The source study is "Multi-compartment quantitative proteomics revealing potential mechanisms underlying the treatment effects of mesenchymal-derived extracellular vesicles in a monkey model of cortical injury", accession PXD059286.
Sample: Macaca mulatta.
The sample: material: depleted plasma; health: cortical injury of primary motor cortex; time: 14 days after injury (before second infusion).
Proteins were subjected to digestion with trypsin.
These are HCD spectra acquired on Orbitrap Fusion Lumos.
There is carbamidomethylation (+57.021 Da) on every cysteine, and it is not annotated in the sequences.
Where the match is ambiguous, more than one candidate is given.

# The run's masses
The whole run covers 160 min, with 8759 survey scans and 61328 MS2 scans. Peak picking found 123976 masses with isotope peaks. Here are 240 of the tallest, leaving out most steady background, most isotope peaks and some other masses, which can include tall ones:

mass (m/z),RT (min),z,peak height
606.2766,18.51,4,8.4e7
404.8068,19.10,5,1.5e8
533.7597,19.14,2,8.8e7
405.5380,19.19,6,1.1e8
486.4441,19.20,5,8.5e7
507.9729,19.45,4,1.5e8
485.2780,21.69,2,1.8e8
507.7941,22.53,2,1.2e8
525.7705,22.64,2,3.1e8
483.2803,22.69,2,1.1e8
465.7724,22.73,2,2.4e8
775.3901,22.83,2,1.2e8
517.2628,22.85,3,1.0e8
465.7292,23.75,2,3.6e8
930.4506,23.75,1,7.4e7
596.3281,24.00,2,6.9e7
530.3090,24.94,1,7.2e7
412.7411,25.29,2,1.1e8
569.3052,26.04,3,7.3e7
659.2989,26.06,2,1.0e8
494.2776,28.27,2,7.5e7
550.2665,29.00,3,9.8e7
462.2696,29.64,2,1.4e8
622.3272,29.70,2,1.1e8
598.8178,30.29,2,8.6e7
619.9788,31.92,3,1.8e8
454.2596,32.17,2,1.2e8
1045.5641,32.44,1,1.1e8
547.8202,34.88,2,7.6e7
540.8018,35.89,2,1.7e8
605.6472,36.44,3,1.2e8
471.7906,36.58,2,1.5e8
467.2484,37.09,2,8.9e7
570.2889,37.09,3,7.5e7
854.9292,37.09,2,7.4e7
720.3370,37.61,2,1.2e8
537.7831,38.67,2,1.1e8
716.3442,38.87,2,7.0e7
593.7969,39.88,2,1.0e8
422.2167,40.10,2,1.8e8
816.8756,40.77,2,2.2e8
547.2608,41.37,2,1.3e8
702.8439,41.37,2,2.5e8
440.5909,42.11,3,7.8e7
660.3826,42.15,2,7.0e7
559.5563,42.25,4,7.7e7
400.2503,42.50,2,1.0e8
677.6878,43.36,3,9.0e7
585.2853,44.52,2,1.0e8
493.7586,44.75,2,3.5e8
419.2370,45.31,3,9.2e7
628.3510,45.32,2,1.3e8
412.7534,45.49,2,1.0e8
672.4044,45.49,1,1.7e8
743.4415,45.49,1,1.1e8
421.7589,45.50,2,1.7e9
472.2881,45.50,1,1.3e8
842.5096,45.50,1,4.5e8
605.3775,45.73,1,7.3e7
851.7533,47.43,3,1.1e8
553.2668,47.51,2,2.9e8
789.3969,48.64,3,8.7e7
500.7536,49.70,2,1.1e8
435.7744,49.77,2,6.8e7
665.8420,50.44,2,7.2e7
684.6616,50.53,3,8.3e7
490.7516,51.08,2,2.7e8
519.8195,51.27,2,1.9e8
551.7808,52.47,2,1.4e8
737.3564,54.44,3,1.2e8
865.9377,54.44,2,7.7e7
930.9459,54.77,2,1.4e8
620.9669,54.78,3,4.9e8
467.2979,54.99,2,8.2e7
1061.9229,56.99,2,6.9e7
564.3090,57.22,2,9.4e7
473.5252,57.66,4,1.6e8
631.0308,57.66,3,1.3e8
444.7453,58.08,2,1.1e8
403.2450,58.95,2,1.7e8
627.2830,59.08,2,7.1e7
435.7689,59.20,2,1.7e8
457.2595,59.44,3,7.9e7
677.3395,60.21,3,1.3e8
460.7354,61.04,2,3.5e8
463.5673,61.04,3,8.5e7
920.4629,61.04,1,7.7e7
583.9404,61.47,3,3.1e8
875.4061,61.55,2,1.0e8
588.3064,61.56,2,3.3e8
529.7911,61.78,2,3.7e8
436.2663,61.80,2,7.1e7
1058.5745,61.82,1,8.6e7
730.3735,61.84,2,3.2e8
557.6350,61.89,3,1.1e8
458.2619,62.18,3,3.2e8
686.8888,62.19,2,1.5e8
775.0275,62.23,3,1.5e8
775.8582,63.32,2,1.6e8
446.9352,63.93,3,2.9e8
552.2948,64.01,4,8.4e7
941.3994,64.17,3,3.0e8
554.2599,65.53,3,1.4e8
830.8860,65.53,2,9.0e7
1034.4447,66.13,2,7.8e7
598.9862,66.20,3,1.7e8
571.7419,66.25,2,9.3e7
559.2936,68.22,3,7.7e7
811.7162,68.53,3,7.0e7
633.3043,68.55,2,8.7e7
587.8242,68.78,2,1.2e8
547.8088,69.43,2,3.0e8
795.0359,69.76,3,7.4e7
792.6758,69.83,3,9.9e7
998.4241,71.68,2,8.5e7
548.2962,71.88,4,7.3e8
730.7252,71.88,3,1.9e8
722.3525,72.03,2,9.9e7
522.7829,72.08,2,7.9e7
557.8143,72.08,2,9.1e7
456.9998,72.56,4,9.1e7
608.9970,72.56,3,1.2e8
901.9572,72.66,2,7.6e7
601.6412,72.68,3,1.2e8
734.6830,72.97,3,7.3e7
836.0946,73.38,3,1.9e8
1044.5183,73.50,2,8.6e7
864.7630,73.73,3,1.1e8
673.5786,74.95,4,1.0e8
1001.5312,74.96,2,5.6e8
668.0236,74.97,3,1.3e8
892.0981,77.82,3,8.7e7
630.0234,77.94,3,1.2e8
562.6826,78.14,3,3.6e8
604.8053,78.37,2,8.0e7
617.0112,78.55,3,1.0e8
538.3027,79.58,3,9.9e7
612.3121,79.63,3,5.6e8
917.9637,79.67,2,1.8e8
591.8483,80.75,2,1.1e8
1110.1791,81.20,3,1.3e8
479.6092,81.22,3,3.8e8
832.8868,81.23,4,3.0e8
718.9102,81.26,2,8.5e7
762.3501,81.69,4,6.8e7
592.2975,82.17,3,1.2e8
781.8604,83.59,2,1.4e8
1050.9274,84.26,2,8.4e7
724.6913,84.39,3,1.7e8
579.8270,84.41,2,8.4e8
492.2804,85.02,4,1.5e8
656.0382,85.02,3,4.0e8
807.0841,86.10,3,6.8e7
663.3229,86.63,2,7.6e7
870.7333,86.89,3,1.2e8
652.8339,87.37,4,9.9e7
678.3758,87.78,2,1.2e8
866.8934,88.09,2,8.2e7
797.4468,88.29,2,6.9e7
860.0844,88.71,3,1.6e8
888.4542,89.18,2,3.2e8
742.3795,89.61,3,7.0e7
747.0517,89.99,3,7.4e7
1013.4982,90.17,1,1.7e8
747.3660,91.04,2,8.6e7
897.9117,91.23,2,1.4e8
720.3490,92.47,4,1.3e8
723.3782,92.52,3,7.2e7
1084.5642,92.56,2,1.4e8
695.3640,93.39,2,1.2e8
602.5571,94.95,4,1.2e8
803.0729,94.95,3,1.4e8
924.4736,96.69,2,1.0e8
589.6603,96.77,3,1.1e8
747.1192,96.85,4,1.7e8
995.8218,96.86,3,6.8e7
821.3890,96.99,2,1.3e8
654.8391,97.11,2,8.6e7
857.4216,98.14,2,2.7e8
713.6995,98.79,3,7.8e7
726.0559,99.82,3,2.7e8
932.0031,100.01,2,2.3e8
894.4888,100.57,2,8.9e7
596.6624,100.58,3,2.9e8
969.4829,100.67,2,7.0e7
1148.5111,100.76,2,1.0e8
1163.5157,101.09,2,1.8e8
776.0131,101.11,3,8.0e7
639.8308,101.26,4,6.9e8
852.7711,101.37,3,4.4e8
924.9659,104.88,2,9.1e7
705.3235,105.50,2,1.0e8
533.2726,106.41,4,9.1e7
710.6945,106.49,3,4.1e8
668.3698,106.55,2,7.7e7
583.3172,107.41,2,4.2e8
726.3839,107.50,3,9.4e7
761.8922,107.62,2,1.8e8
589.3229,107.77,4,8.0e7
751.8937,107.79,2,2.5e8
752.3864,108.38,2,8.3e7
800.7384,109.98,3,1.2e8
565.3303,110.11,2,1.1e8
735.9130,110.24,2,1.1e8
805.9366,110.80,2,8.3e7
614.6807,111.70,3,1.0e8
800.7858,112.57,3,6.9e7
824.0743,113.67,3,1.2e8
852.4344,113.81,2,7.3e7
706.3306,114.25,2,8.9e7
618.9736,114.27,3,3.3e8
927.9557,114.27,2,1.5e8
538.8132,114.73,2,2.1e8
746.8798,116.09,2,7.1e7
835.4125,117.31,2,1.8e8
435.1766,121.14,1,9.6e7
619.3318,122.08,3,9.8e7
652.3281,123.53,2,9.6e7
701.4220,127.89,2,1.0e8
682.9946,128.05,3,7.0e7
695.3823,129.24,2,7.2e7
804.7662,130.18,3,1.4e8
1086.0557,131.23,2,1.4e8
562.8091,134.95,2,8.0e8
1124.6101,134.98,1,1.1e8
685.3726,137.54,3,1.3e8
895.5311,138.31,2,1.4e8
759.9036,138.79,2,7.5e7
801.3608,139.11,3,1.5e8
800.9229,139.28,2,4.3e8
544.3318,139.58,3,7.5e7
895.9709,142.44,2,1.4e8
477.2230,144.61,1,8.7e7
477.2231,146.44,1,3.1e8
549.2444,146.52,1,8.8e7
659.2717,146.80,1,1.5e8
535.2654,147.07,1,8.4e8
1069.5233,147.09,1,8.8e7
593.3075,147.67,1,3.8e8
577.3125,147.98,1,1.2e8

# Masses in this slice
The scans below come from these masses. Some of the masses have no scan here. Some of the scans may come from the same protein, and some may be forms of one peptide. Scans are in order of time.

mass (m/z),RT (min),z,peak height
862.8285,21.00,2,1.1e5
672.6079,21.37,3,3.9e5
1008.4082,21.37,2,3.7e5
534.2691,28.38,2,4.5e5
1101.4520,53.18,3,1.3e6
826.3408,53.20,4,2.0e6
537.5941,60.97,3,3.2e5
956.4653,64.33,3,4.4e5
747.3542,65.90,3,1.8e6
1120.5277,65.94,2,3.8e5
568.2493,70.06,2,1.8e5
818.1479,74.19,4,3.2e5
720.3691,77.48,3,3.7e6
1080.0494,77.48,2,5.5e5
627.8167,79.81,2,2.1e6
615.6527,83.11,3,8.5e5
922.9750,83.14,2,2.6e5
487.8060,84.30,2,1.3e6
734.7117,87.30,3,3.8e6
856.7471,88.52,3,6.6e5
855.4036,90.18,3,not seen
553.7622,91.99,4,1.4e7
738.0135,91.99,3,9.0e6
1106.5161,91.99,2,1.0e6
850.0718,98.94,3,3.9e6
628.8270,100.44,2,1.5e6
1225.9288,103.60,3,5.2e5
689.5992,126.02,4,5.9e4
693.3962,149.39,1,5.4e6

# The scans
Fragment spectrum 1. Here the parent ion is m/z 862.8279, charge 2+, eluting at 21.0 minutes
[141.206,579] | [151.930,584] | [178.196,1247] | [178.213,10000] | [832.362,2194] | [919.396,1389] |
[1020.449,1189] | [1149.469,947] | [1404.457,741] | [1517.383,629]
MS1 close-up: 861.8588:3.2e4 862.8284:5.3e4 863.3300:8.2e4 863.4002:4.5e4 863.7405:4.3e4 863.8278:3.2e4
Assignment: DGDQCETSPCQNEGK
Confidence in the match: 90%
Source protein: Coagulation factor X (F10, F7HM21)
Annotation:
832.362: y7
919.396: y8
1020.449: y9
1149.469: y10

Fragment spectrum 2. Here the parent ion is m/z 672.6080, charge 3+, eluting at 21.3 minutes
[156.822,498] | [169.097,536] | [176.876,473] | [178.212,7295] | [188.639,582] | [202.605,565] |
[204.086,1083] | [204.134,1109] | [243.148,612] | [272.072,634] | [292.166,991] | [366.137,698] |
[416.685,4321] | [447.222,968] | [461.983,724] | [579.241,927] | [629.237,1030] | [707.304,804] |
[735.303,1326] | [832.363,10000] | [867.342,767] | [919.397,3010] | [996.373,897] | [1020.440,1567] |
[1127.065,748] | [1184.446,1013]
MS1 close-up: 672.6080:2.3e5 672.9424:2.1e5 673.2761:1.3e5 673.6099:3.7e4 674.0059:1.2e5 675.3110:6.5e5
Against scan 1, this peptide measures about 291.16 Da heavier. The peaks in common include scan 1's y7, y8 and y9.
Assignment: YKDGDQCETSPCQNEGK
Confidence in the match: 99%
Source protein: Coagulation factor X (F10, F7HM21)
Annotation:
204.134: y2
447.222: y4
735.303: y6
832.363: y7
416.685: y7++
919.397: y8
1020.440: y9
292.166: b2
579.241: b5
707.304: b6
996.373: b8
1184.446: b10
629.237: internal PCQNE

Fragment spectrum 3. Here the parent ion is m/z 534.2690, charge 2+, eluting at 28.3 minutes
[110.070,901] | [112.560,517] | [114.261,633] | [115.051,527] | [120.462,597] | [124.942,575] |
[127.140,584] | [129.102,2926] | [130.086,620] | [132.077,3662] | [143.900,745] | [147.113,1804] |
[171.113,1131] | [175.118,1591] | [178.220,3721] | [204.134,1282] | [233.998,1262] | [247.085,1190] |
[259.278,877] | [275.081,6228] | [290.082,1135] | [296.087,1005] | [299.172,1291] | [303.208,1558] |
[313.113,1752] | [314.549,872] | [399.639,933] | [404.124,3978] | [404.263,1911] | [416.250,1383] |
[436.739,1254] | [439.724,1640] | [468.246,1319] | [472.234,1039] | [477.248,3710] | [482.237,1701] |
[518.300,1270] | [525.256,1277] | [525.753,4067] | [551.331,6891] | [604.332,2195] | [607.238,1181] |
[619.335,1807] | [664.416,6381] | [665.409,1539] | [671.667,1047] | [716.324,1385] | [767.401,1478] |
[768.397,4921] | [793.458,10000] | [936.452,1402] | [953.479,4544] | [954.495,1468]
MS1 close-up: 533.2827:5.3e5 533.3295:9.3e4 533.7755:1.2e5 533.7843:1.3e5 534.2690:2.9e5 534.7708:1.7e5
Assignment: NCELFTRK
Confidence in the match: 99%
Source protein: Coagulation factor X (F10, F7HM21)
Annotation:
147.113: y1
404.263: y3
551.331: y4
664.416: y5
793.458: y6
477.248: y7++
275.081: b2
404.124: b3
129.102: y1-H2O
130.086: y1-NH3
468.246: y7-H2O++
247.085: a2
525.753: parent-NH3++
290.082: internal CE

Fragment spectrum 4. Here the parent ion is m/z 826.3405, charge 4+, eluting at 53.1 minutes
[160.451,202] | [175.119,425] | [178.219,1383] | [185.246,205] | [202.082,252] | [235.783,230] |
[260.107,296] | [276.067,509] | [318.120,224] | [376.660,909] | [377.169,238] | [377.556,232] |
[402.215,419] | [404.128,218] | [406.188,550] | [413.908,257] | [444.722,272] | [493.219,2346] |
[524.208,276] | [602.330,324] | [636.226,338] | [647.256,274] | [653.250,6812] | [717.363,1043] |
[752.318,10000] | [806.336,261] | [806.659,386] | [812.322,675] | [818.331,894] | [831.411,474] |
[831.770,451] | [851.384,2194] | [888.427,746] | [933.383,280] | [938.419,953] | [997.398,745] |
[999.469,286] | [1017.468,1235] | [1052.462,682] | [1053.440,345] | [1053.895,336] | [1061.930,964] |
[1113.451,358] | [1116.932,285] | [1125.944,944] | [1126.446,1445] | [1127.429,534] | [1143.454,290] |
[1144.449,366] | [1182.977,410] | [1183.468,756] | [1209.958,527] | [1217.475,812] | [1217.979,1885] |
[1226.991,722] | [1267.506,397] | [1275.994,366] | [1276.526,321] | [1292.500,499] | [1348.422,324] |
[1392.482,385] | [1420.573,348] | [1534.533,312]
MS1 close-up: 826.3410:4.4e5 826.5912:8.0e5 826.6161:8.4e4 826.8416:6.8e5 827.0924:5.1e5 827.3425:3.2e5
Assignment: KLCSLDNGECDQFCHEEQNSVVCSCAR
Confidence in the match: 99%
Source protein: Coagulation factor X (F10, F7HM21)
Annotation:
175.119: y1
406.188: y3
493.219: y4
653.250: y5
752.318: y6
376.660: y6++
851.384: y7
938.419: y8
1052.462: y9
1143.454: y18++
402.215: b3
602.330: b5
717.363: b6
831.411: b7
888.427: b8
444.722: b8++
1017.468: b9
1292.500: b11
1420.573: b12
997.398: b16++
1061.930: b17++
1125.944: b18++
1182.977: b19++
1275.994: b21++
636.226: y5-NH3
318.120: y5-H2O++
933.383: y15-NH3++
999.469: b9-H2O
1116.932: b18-H2O++
1217.475: b20-H2O++
1217.979: b20-NH3++
1267.506: b21-NH3++
202.082: internal NS
260.107: internal VC
276.067: internal CD
524.208: internal HEEQ
1126.446: b18++ M+1
1183.468: b19++ M+1

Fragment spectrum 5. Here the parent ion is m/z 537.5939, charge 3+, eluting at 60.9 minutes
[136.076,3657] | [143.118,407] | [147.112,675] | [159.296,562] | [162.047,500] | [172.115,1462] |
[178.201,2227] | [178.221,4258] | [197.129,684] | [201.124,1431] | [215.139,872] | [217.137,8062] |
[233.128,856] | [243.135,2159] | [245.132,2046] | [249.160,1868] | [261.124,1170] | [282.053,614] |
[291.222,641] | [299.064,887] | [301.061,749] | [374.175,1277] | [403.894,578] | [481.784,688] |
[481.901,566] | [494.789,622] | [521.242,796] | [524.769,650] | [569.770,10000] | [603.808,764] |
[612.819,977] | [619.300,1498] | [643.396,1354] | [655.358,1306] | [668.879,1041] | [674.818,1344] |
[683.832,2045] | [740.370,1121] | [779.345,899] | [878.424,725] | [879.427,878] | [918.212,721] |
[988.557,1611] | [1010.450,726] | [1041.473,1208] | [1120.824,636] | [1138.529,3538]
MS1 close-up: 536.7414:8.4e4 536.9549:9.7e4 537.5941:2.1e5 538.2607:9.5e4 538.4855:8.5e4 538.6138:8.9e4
Assignment: MLEVPYVDRNSCK
Confidence in the match: 99%
Source protein: Coagulation factor X (F10, F7HM21)
Annotation:
147.112: y1
779.345: y6
878.424: y7
1041.473: y8
521.242: y8++
1138.529: y9
569.770: y9++
619.300: y10++
683.832: y11++
740.370: y12++
245.132: b2
374.175: b3
674.818: y11-H2O++
217.137: a2
197.129: internal VP
215.139: internal LE-CO
233.128: internal PY-CO
243.135: internal LE
261.124: internal PY
136.076: Imm-Y

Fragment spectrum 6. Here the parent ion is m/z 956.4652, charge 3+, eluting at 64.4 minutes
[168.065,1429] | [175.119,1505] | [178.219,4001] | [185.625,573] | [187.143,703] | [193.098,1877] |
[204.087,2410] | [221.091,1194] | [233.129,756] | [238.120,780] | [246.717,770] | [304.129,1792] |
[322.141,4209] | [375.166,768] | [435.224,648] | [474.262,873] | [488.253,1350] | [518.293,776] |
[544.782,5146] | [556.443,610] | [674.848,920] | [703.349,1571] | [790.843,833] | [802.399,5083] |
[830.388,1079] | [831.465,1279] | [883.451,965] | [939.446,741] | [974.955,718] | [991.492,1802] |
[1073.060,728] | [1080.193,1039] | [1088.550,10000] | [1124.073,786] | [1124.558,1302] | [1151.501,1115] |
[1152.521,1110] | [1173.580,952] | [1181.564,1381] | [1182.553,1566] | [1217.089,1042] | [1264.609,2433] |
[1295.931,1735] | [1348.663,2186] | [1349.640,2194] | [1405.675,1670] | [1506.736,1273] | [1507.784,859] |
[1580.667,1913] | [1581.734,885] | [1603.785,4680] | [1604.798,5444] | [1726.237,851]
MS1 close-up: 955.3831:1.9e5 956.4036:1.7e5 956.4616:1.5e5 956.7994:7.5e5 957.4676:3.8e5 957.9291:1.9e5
Assignment: GYTLADNGKACIPTGPYPCGKQTLER
Confidence in the match: 99%
Source protein: Coagulation factor X (F10, F7HM21)
Annotation:
175.119: y1
518.293: y4
831.465: y7
1088.550: y9
544.782: y9++
1348.663: y11
674.848: y11++
1405.675: y12
703.349: y12++
1506.736: y13
1603.785: y14
802.399: y14++
1124.073: y20++
1181.564: y21++
1217.089: y22++
221.091: b2
322.141: b3
435.224: b4
991.492: b10
1151.501: b11
1264.609: b12
304.129: b3-H2O
488.253: b5-H2O
193.098: a2
1604.798: y14 M+1

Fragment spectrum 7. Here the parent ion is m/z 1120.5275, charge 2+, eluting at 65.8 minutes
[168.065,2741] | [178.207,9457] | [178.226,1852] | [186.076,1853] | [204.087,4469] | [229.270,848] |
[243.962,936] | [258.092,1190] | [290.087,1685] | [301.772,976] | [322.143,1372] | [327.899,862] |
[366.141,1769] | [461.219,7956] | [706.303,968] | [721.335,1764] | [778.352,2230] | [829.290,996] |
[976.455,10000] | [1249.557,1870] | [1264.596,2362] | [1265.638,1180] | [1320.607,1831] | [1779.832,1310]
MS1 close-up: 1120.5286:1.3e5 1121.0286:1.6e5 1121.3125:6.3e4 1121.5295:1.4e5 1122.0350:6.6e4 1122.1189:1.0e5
Against scan 6, this peptide measures about 627.33 Da lighter. The peaks in common include scan 6's b3 and b12. Moved by the same mass: that scan's y9 to 461.219 (y4 here), y11 to 721.335 (y6 here), y12 to 778.352 (y7 here), y14 to 976.455 (y9 here).
Assignment: GYTLADNGKACIPTGPYPCGK
Confidence in the match: 90%
Source protein: Coagulation factor X (F10, F7HM21)
Annotation:
461.219: y4
721.335: y6
778.352: y7
976.455: y9
1249.557: y11
1320.607: y12
322.143: b3
1264.596: b12
1779.832: b17
258.092: internal PC

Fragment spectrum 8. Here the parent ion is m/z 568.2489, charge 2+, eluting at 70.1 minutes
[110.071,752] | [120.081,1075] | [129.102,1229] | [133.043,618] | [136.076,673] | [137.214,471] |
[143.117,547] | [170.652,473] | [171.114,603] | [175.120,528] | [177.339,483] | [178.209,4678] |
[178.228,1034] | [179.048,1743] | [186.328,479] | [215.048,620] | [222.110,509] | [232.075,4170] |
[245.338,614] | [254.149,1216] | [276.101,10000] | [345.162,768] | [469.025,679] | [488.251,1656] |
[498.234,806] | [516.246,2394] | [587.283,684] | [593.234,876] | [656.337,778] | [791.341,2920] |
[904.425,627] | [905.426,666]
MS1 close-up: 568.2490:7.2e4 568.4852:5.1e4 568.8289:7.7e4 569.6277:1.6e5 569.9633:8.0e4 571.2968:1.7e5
Assignment: ACIPTGPYPC
Confidence in the match: 99%
Source protein: Coagulation factor X (F10, F7HM21)
Annotation:
179.048: y1
276.101: y2
593.234: y5
791.341: y7
904.425: y8
232.075: b2
345.162: b3
516.246: internal PTGPY
133.043: Imm-C(cam)
136.076: Imm-Y
905.426: y8 M+1

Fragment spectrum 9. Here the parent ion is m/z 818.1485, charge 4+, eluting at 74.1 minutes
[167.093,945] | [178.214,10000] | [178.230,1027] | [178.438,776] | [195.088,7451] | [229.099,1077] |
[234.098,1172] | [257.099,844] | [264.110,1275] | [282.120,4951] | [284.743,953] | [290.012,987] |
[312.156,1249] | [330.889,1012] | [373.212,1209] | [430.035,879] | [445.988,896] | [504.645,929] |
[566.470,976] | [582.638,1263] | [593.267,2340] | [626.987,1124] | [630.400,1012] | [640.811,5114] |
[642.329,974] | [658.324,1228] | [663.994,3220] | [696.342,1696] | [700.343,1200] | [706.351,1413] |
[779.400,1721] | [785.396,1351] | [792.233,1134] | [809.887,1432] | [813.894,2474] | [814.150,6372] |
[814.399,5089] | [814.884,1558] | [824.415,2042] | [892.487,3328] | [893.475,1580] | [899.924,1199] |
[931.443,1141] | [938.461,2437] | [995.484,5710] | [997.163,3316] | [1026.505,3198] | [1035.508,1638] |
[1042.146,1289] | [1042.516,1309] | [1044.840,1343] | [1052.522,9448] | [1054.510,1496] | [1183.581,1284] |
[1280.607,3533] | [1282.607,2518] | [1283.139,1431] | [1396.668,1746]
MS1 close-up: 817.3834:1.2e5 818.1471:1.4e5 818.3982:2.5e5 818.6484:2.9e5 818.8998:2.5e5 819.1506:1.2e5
Assignment: no peptide assigned

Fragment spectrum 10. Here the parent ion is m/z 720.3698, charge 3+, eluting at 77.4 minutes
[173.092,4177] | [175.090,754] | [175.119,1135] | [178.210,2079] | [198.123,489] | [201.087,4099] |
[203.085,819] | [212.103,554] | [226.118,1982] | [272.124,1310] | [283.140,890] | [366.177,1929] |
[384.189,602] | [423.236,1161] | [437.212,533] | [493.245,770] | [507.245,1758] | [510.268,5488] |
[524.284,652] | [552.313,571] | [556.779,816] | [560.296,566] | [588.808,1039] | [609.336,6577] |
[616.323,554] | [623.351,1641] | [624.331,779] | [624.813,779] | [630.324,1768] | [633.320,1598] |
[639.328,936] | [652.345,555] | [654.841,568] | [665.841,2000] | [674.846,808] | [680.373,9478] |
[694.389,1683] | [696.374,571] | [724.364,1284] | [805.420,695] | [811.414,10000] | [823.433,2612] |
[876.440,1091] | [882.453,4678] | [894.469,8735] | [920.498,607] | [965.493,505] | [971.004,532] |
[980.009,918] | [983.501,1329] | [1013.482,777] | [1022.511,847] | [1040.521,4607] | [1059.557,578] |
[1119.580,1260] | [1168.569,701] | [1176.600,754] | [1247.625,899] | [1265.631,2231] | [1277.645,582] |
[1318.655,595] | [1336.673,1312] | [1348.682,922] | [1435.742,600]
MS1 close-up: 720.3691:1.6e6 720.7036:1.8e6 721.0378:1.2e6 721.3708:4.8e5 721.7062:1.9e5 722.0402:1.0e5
Assignment: AEATTLHVAPQGTAMAVSTFR
Confidence in the match: 99%
Source protein: Complement component C8 gamma chain (C8G, F7GRA6)
Annotation:
175.119: y1
423.236: y3
510.268: y4
609.336: y5
680.373: y6
811.414: y7
882.453: y8
983.501: y9
1040.521: y10
1168.569: y11
1265.631: y12
633.320: y12++
1336.673: y13
1435.742: y14
980.009: y19++
201.087: b2
272.124: b3
724.364: b7
823.433: b8
894.469: b9
1119.580: b11
560.296: b11++
1176.600: b12
588.808: b12++
1277.645: b13
639.328: b13++
1348.682: b14
674.846: b14++
493.245: y4-NH3
965.493: y9-H2O
1022.511: y10-H2O
1247.625: y12-H2O
624.813: y12-NH3++
1318.655: y13-H2O
971.004: y19-H2O++
805.420: b8-H2O
630.324: b13-H2O++
665.841: b14-H2O++
173.092: a2
175.090: internal AM-CO
198.123: internal PQ-CO
203.085: internal AM
226.118: internal PQ
283.140: internal PQG
384.189: internal PQGT

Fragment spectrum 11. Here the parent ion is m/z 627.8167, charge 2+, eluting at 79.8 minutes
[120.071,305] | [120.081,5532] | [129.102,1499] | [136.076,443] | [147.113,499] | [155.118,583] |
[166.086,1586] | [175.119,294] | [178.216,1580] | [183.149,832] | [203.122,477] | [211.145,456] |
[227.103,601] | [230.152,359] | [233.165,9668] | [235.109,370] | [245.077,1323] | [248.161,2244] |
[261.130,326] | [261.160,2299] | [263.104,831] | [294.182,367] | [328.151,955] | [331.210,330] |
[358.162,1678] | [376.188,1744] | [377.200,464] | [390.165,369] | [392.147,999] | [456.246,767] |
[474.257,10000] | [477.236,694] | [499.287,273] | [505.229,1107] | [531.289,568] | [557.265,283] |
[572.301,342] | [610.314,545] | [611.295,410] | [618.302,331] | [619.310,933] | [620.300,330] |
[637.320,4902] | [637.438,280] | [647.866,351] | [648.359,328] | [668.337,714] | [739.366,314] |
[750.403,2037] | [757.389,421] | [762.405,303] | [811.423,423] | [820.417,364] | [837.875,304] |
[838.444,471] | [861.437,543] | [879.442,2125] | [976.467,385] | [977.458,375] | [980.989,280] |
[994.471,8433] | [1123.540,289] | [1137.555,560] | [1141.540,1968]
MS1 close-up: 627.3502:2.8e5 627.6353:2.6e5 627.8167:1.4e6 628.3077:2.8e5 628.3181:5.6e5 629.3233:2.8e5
Assignment: LFDEIYPETK
Confidence in the match: 99%
Source protein: Serpin family A member 10 (SERPINA10, F7F6Y0)
Annotation:
147.113: y1
248.161: y2
377.200: y3
474.257: y4
637.320: y5
750.403: y6
879.442: y7
994.471: y8
1141.540: y9
261.160: b2
376.188: b3
505.229: b4
129.102: y1-H2O
230.152: y2-H2O
456.246: y4-H2O
620.300: y5-NH3
861.437: y7-H2O
976.467: y8-H2O
1123.540: y9-H2O
233.165: a2
477.236: a4
619.310: parent-NH3++
227.103: internal PE
235.109: internal FD-CO
245.077: internal DE
263.104: internal FD
328.151: internal PET
358.162: internal DEI
390.165: internal YPE
392.147: internal FDE
120.081: Imm-F
136.076: Imm-Y

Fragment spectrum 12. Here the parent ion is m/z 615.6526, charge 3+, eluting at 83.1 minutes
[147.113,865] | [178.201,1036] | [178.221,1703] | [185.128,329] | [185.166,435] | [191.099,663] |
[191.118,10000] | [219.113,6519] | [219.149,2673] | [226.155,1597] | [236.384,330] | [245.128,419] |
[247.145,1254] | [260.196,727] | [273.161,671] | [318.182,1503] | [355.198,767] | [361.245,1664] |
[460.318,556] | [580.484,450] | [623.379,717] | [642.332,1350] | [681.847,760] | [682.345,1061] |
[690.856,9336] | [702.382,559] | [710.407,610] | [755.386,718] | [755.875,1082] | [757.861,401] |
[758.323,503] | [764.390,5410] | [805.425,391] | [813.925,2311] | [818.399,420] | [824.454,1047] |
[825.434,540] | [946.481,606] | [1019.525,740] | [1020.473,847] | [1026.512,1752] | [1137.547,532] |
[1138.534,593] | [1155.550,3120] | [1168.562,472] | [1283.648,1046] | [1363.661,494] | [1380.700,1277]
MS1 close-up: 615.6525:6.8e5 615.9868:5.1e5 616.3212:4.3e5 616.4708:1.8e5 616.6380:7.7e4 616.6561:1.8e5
Assignment: AFVFPKESDNSYVTLK
Confidence in the match: 99%
Source protein: Pentraxin family member (CRP, F7DHQ1)
Annotation:
147.113: y1
260.196: y2
361.245: y3
460.318: y4
623.379: y5
710.407: y6
824.454: y7
1026.512: y9
1155.550: y10
1283.648: y11
642.332: y11++
1380.700: y12
690.856: y12++
764.390: y13++
813.925: y14++
219.113: b2
318.182: b3
1137.547: y10-H2O
1138.534: y10-NH3
681.847: y12-H2O++
682.345: y12-NH3++
755.386: y13-H2O++
755.875: y13-NH3++
191.118: a2
219.149: internal FV-CO
226.155: internal PK
245.128: internal FP
247.145: internal FV
355.198: internal PKE

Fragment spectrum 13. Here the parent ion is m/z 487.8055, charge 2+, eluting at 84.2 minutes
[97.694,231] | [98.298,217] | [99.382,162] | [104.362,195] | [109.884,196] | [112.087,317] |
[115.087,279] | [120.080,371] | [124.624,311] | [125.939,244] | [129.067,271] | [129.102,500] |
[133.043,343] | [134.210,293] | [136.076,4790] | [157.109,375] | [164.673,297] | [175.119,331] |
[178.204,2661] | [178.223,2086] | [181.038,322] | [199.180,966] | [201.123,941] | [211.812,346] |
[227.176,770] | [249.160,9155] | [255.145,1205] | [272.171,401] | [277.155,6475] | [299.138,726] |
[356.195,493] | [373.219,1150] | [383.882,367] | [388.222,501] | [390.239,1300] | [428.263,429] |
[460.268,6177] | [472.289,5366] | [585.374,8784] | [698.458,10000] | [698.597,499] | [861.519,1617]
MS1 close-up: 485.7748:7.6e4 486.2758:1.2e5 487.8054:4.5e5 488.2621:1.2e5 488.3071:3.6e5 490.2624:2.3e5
Assignment: no peptide assigned

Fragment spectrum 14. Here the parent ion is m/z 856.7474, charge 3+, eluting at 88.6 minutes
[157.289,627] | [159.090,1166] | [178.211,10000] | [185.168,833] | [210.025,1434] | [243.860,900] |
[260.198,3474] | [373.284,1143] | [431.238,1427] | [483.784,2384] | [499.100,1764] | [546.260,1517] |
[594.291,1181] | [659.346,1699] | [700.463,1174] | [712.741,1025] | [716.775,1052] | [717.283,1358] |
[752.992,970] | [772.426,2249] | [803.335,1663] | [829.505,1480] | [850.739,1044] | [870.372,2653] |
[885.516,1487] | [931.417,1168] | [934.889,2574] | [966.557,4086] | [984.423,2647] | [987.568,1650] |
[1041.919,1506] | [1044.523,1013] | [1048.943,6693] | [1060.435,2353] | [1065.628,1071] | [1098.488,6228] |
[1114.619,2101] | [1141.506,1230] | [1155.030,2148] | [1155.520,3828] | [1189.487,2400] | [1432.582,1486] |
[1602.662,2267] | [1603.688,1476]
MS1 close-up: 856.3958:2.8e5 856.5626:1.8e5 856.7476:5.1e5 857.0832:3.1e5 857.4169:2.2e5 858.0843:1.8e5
Assignment: VGDRDMEQEEGGEAVHEVEVIIK
Confidence in the match: 99%
Source protein: Coagulation factor X (F10, F7HM21)
Annotation:
260.198: y2
373.284: y3
700.463: y6
829.505: y7
966.557: y8
483.784: y8++
1065.628: y9
803.335: b7
1060.435: b9
1189.487: b10
1432.582: b13
716.775: b13++
1602.662: b15
870.372: b16++
934.889: b17++
984.423: b18++
1048.943: b19++
1098.488: b20++
1155.030: b21++
850.739: parent-H2O+++
717.283: b13++ M+1

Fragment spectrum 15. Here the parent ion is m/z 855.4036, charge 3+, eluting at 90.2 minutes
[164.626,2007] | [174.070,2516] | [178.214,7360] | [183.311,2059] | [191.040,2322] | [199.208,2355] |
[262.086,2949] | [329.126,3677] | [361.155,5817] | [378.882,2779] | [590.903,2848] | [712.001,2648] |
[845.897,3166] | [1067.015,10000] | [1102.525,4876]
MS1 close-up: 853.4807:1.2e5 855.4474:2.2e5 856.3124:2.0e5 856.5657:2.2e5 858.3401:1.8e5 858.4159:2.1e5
Assignment: M[Oxidation]NVAPACLPERDWAESTLMTQK
Confidence in the match: 60%
Source protein: Coagulation factor X (F10, F7HM21), if the peptide is right
Annotation:
1067.015: y18++
1102.525: y19++
262.086: b2
361.155: b3
329.126: internal PAC

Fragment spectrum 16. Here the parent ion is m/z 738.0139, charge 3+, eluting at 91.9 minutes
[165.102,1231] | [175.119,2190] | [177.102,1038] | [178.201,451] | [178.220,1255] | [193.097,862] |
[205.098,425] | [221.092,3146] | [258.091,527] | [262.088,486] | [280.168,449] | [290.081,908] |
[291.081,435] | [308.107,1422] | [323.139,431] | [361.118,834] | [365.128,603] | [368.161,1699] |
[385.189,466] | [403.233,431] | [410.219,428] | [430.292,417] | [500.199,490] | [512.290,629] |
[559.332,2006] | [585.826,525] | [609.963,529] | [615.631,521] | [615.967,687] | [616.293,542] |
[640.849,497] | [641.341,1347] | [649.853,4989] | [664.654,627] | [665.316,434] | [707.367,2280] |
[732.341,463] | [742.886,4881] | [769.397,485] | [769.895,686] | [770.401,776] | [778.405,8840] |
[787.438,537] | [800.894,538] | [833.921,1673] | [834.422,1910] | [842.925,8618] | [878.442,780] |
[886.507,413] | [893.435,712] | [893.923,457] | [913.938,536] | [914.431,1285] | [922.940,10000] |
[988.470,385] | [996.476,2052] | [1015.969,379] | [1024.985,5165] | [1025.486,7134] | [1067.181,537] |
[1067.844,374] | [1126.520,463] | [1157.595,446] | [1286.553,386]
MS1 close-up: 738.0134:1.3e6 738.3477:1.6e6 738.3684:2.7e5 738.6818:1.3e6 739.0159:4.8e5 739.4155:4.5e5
Assignment: YGFCEAADQFHVLDEVRR
Confidence in the match: 99%
Source protein: Complement component C8 gamma chain (C8G, F7GRA6)
Annotation:
175.119: y1
430.292: y3
559.332: y4
280.168: y4++
787.438: y6
886.507: y7
512.290: y8++
585.826: y9++
649.853: y10++
707.367: y11++
742.886: y12++
778.405: y13++
842.925: y14++
922.940: y15++
615.631: y15+++
996.476: y16++
664.654: y16+++
1024.985: y17++
221.092: b2
368.161: b3
640.849: y10-H2O++
641.341: y10-NH3++
769.397: y13-H2O++
769.895: y13-NH3++
833.921: y14-H2O++
913.938: y15-H2O++
914.431: y15-NH3++
193.097: a2
732.341: parent-NH3+++
177.102: internal GF-CO
205.098: internal GF
262.088: internal CE-CO
290.081: internal CE
308.107: internal FC
361.118: internal CEA
365.128: internal GFC
615.967: y15+++ M+1
770.401: y13-NH3++ M+1
834.422: y14-H2O++ M+1
1025.486: y17++ M+1

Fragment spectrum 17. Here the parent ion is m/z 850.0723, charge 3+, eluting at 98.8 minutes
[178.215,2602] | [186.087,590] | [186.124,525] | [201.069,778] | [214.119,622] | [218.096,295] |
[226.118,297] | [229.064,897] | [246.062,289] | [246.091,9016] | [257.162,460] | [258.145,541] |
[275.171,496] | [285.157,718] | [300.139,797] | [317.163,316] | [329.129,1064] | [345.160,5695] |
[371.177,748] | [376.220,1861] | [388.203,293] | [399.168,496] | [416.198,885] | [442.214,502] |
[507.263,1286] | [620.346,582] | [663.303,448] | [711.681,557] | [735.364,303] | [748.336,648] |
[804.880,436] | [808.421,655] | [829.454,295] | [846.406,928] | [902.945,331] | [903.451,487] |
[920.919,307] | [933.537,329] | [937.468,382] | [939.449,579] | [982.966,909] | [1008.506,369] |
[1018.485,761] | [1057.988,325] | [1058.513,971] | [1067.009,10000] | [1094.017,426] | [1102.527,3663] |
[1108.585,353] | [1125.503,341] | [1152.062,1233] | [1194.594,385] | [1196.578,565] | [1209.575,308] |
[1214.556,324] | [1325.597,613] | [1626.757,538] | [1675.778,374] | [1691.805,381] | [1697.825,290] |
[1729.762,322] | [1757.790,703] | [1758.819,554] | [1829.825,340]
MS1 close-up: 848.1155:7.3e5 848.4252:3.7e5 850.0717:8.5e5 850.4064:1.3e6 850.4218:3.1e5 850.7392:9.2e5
Assignment: MNVAPACLPERDWAESTLMTQK
Confidence in the match: 99%
Source protein: Coagulation factor X (F10, F7HM21)
Annotation:
275.171: y2
376.220: y3
507.263: y4
620.346: y5
808.421: y7
937.468: y8
1008.506: y9
1194.594: y10
1691.805: y14
846.406: y14++
902.945: y15++
982.966: y16++
1018.485: y17++
1067.009: y18++
1102.527: y19++
1152.062: y20++
246.091: b2
345.160: b3
416.198: b4
257.162: y2-H2O
258.145: y2-NH3
1094.017: y19-NH3++
229.064: b2-NH3
399.168: b4-NH3
218.096: a2
317.163: a3
388.203: a4
186.124: internal NV-CO
214.119: internal NV
285.157: internal NVA
329.129: internal PAC
371.177: internal CLP
442.214: internal PACL
903.451: y15++ M+1

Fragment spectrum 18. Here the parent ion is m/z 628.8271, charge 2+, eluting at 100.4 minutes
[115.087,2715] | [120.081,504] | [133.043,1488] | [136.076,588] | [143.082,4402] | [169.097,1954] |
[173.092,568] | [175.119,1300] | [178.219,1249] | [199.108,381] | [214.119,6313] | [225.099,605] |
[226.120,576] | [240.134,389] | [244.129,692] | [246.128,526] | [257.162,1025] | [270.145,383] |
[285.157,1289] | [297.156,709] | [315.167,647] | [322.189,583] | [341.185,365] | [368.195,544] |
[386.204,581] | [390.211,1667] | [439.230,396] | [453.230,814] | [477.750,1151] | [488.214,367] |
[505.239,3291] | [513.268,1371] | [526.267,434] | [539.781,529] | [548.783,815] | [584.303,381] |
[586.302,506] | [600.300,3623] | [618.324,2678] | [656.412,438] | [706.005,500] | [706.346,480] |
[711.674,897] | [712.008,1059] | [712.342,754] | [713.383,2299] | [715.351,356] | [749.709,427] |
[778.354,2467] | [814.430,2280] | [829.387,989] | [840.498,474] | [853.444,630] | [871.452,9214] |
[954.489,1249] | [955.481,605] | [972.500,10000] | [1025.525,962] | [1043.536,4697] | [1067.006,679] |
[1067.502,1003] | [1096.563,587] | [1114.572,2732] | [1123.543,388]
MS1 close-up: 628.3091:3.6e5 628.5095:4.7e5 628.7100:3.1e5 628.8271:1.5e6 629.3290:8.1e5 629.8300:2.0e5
Assignment: AAAATGTIFMFR
Confidence in the match: 99%
Source protein: Serpin domain-containing protein (EGK_18505, G7MW29)
Annotation:
175.119: y1
322.189: y2
453.230: y3
600.300: y4
713.383: y5
814.430: y6
871.452: y7
972.500: y8
1043.536: y9
1114.572: y10
143.082: b2
214.119: b3
285.157: b4
386.204: b5
853.444: y7-H2O
954.489: y8-H2O
955.481: y8-NH3
477.750: y8-H2O++
1025.525: y9-H2O
513.268: y9-H2O++
1096.563: y10-H2O
548.783: y10-H2O++
584.303: y11-H2O++
368.195: b5-H2O
526.267: b7-H2O
115.087: a2
257.162: a4
173.092: internal AT
226.120: internal AAT-H2O
244.129: internal AAT
315.167: internal AAAT
120.081: Imm-F
Probably co-isolated: HSTIFENLANKADRDQYELLCLDNTR (5+, m/z 628.11): b2 225.099, y3 390.211, b4 439.230, y4 505.239, b5 586.302, y5 618.324, y6 778.354, b7 829.387

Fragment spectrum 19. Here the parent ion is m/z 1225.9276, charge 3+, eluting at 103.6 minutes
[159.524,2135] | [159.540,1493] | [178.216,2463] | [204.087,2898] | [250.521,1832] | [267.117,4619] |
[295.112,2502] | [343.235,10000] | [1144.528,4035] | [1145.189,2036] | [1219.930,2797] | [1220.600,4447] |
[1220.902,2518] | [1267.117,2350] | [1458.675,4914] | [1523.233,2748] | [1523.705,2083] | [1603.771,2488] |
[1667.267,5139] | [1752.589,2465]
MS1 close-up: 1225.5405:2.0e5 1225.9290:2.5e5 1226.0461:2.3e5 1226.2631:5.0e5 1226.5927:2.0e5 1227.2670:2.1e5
Assignment: none found

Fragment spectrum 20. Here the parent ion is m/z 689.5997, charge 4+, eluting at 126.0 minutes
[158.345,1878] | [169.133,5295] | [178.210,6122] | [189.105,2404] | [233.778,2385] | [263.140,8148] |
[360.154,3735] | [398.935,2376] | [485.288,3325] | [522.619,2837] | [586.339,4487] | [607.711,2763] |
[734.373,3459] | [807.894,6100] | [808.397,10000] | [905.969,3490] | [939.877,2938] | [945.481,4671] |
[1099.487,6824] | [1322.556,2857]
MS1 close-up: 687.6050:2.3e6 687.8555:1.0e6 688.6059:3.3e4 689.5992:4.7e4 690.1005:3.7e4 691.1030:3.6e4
Assignment: GKWLTPFDPVFTEADTFHLDKYK
Confidence in the match: 60%
Source protein: Serpin family A member 10 (SERPINA10, F7F6Y0), if the peptide is right
Annotation:
734.373: y12++
807.894: y13++
905.969: y15++
485.288: b4
586.339: b5
945.481: b8
808.397: y13++ M+1

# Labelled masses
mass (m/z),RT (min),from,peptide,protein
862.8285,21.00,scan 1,DGDQCETSPCQNEGK,F10
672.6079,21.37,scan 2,YKDGDQCETSPCQNEGK,F10
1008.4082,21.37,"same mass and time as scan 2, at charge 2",YKDGDQCETSPCQNEGK,F10
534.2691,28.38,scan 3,NCELFTRK,F10
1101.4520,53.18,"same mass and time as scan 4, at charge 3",KLCSLDNGECDQFCHEEQNSVVCSCAR,F10
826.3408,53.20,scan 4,KLCSLDNGECDQFCHEEQNSVVCSCAR,F10
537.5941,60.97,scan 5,MLEVPYVDRNSCK,F10
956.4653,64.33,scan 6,GYTLADNGKACIPTGPYPCGKQTLER,F10
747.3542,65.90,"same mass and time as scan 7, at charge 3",GYTLADNGKACIPTGPYPCGK,F10
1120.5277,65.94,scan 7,GYTLADNGKACIPTGPYPCGK,F10
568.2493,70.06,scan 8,ACIPTGPYPC,F10
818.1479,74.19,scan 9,no label,-
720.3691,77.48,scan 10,AEATTLHVAPQGTAMAVSTFR,C8G
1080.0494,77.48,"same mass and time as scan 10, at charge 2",AEATTLHVAPQGTAMAVSTFR,C8G
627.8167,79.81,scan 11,LFDEIYPETK,SERPINA10
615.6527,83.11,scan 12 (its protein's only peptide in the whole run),AFVFPKESDNSYVTLK,CRP (rests on one peptide)
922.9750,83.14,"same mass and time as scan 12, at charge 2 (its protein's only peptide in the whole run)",AFVFPKESDNSYVTLK,CRP (rests on one peptide)
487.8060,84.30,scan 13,no label,-
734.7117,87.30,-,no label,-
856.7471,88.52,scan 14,VGDRDMEQEEGGEAVHEVEVIIK,F10
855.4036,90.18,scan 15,M[Oxidation]NVAPACLPERDWAESTLMTQK (uncertain),"F10, if the peptide is right"
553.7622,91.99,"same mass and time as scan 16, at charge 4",YGFCEAADQFHVLDEVRR,C8G
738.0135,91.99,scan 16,YGFCEAADQFHVLDEVRR,C8G
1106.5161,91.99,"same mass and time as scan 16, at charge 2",YGFCEAADQFHVLDEVRR,C8G
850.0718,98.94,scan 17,MNVAPACLPERDWAESTLMTQK,F10
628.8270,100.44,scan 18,AAAATGTIFMFR,Serpin domain-containing protein (G7MW29)
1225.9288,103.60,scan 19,no label,-
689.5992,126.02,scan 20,GKWLTPFDPVFTEADTFHLDKYK (uncertain),"SERPINA10, if the peptide is right"
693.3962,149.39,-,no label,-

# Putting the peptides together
- Scans 1, 2, 3, 4, 5, 6, 7, 8, 14 and 17: 10 peptides of Coagulation factor X (F10, F7HM21). These scans cover residues 84-100, 120-179, 288-310, 336-357 and 379-391 of its 488 residues. Scan 15 may belong here too.
- Scans 10 and 16: 2 peptides of Complement component C8 gamma chain (C8G, F7GRA6). These scans cover residues 70-90 and 185-202 of its 202 residues.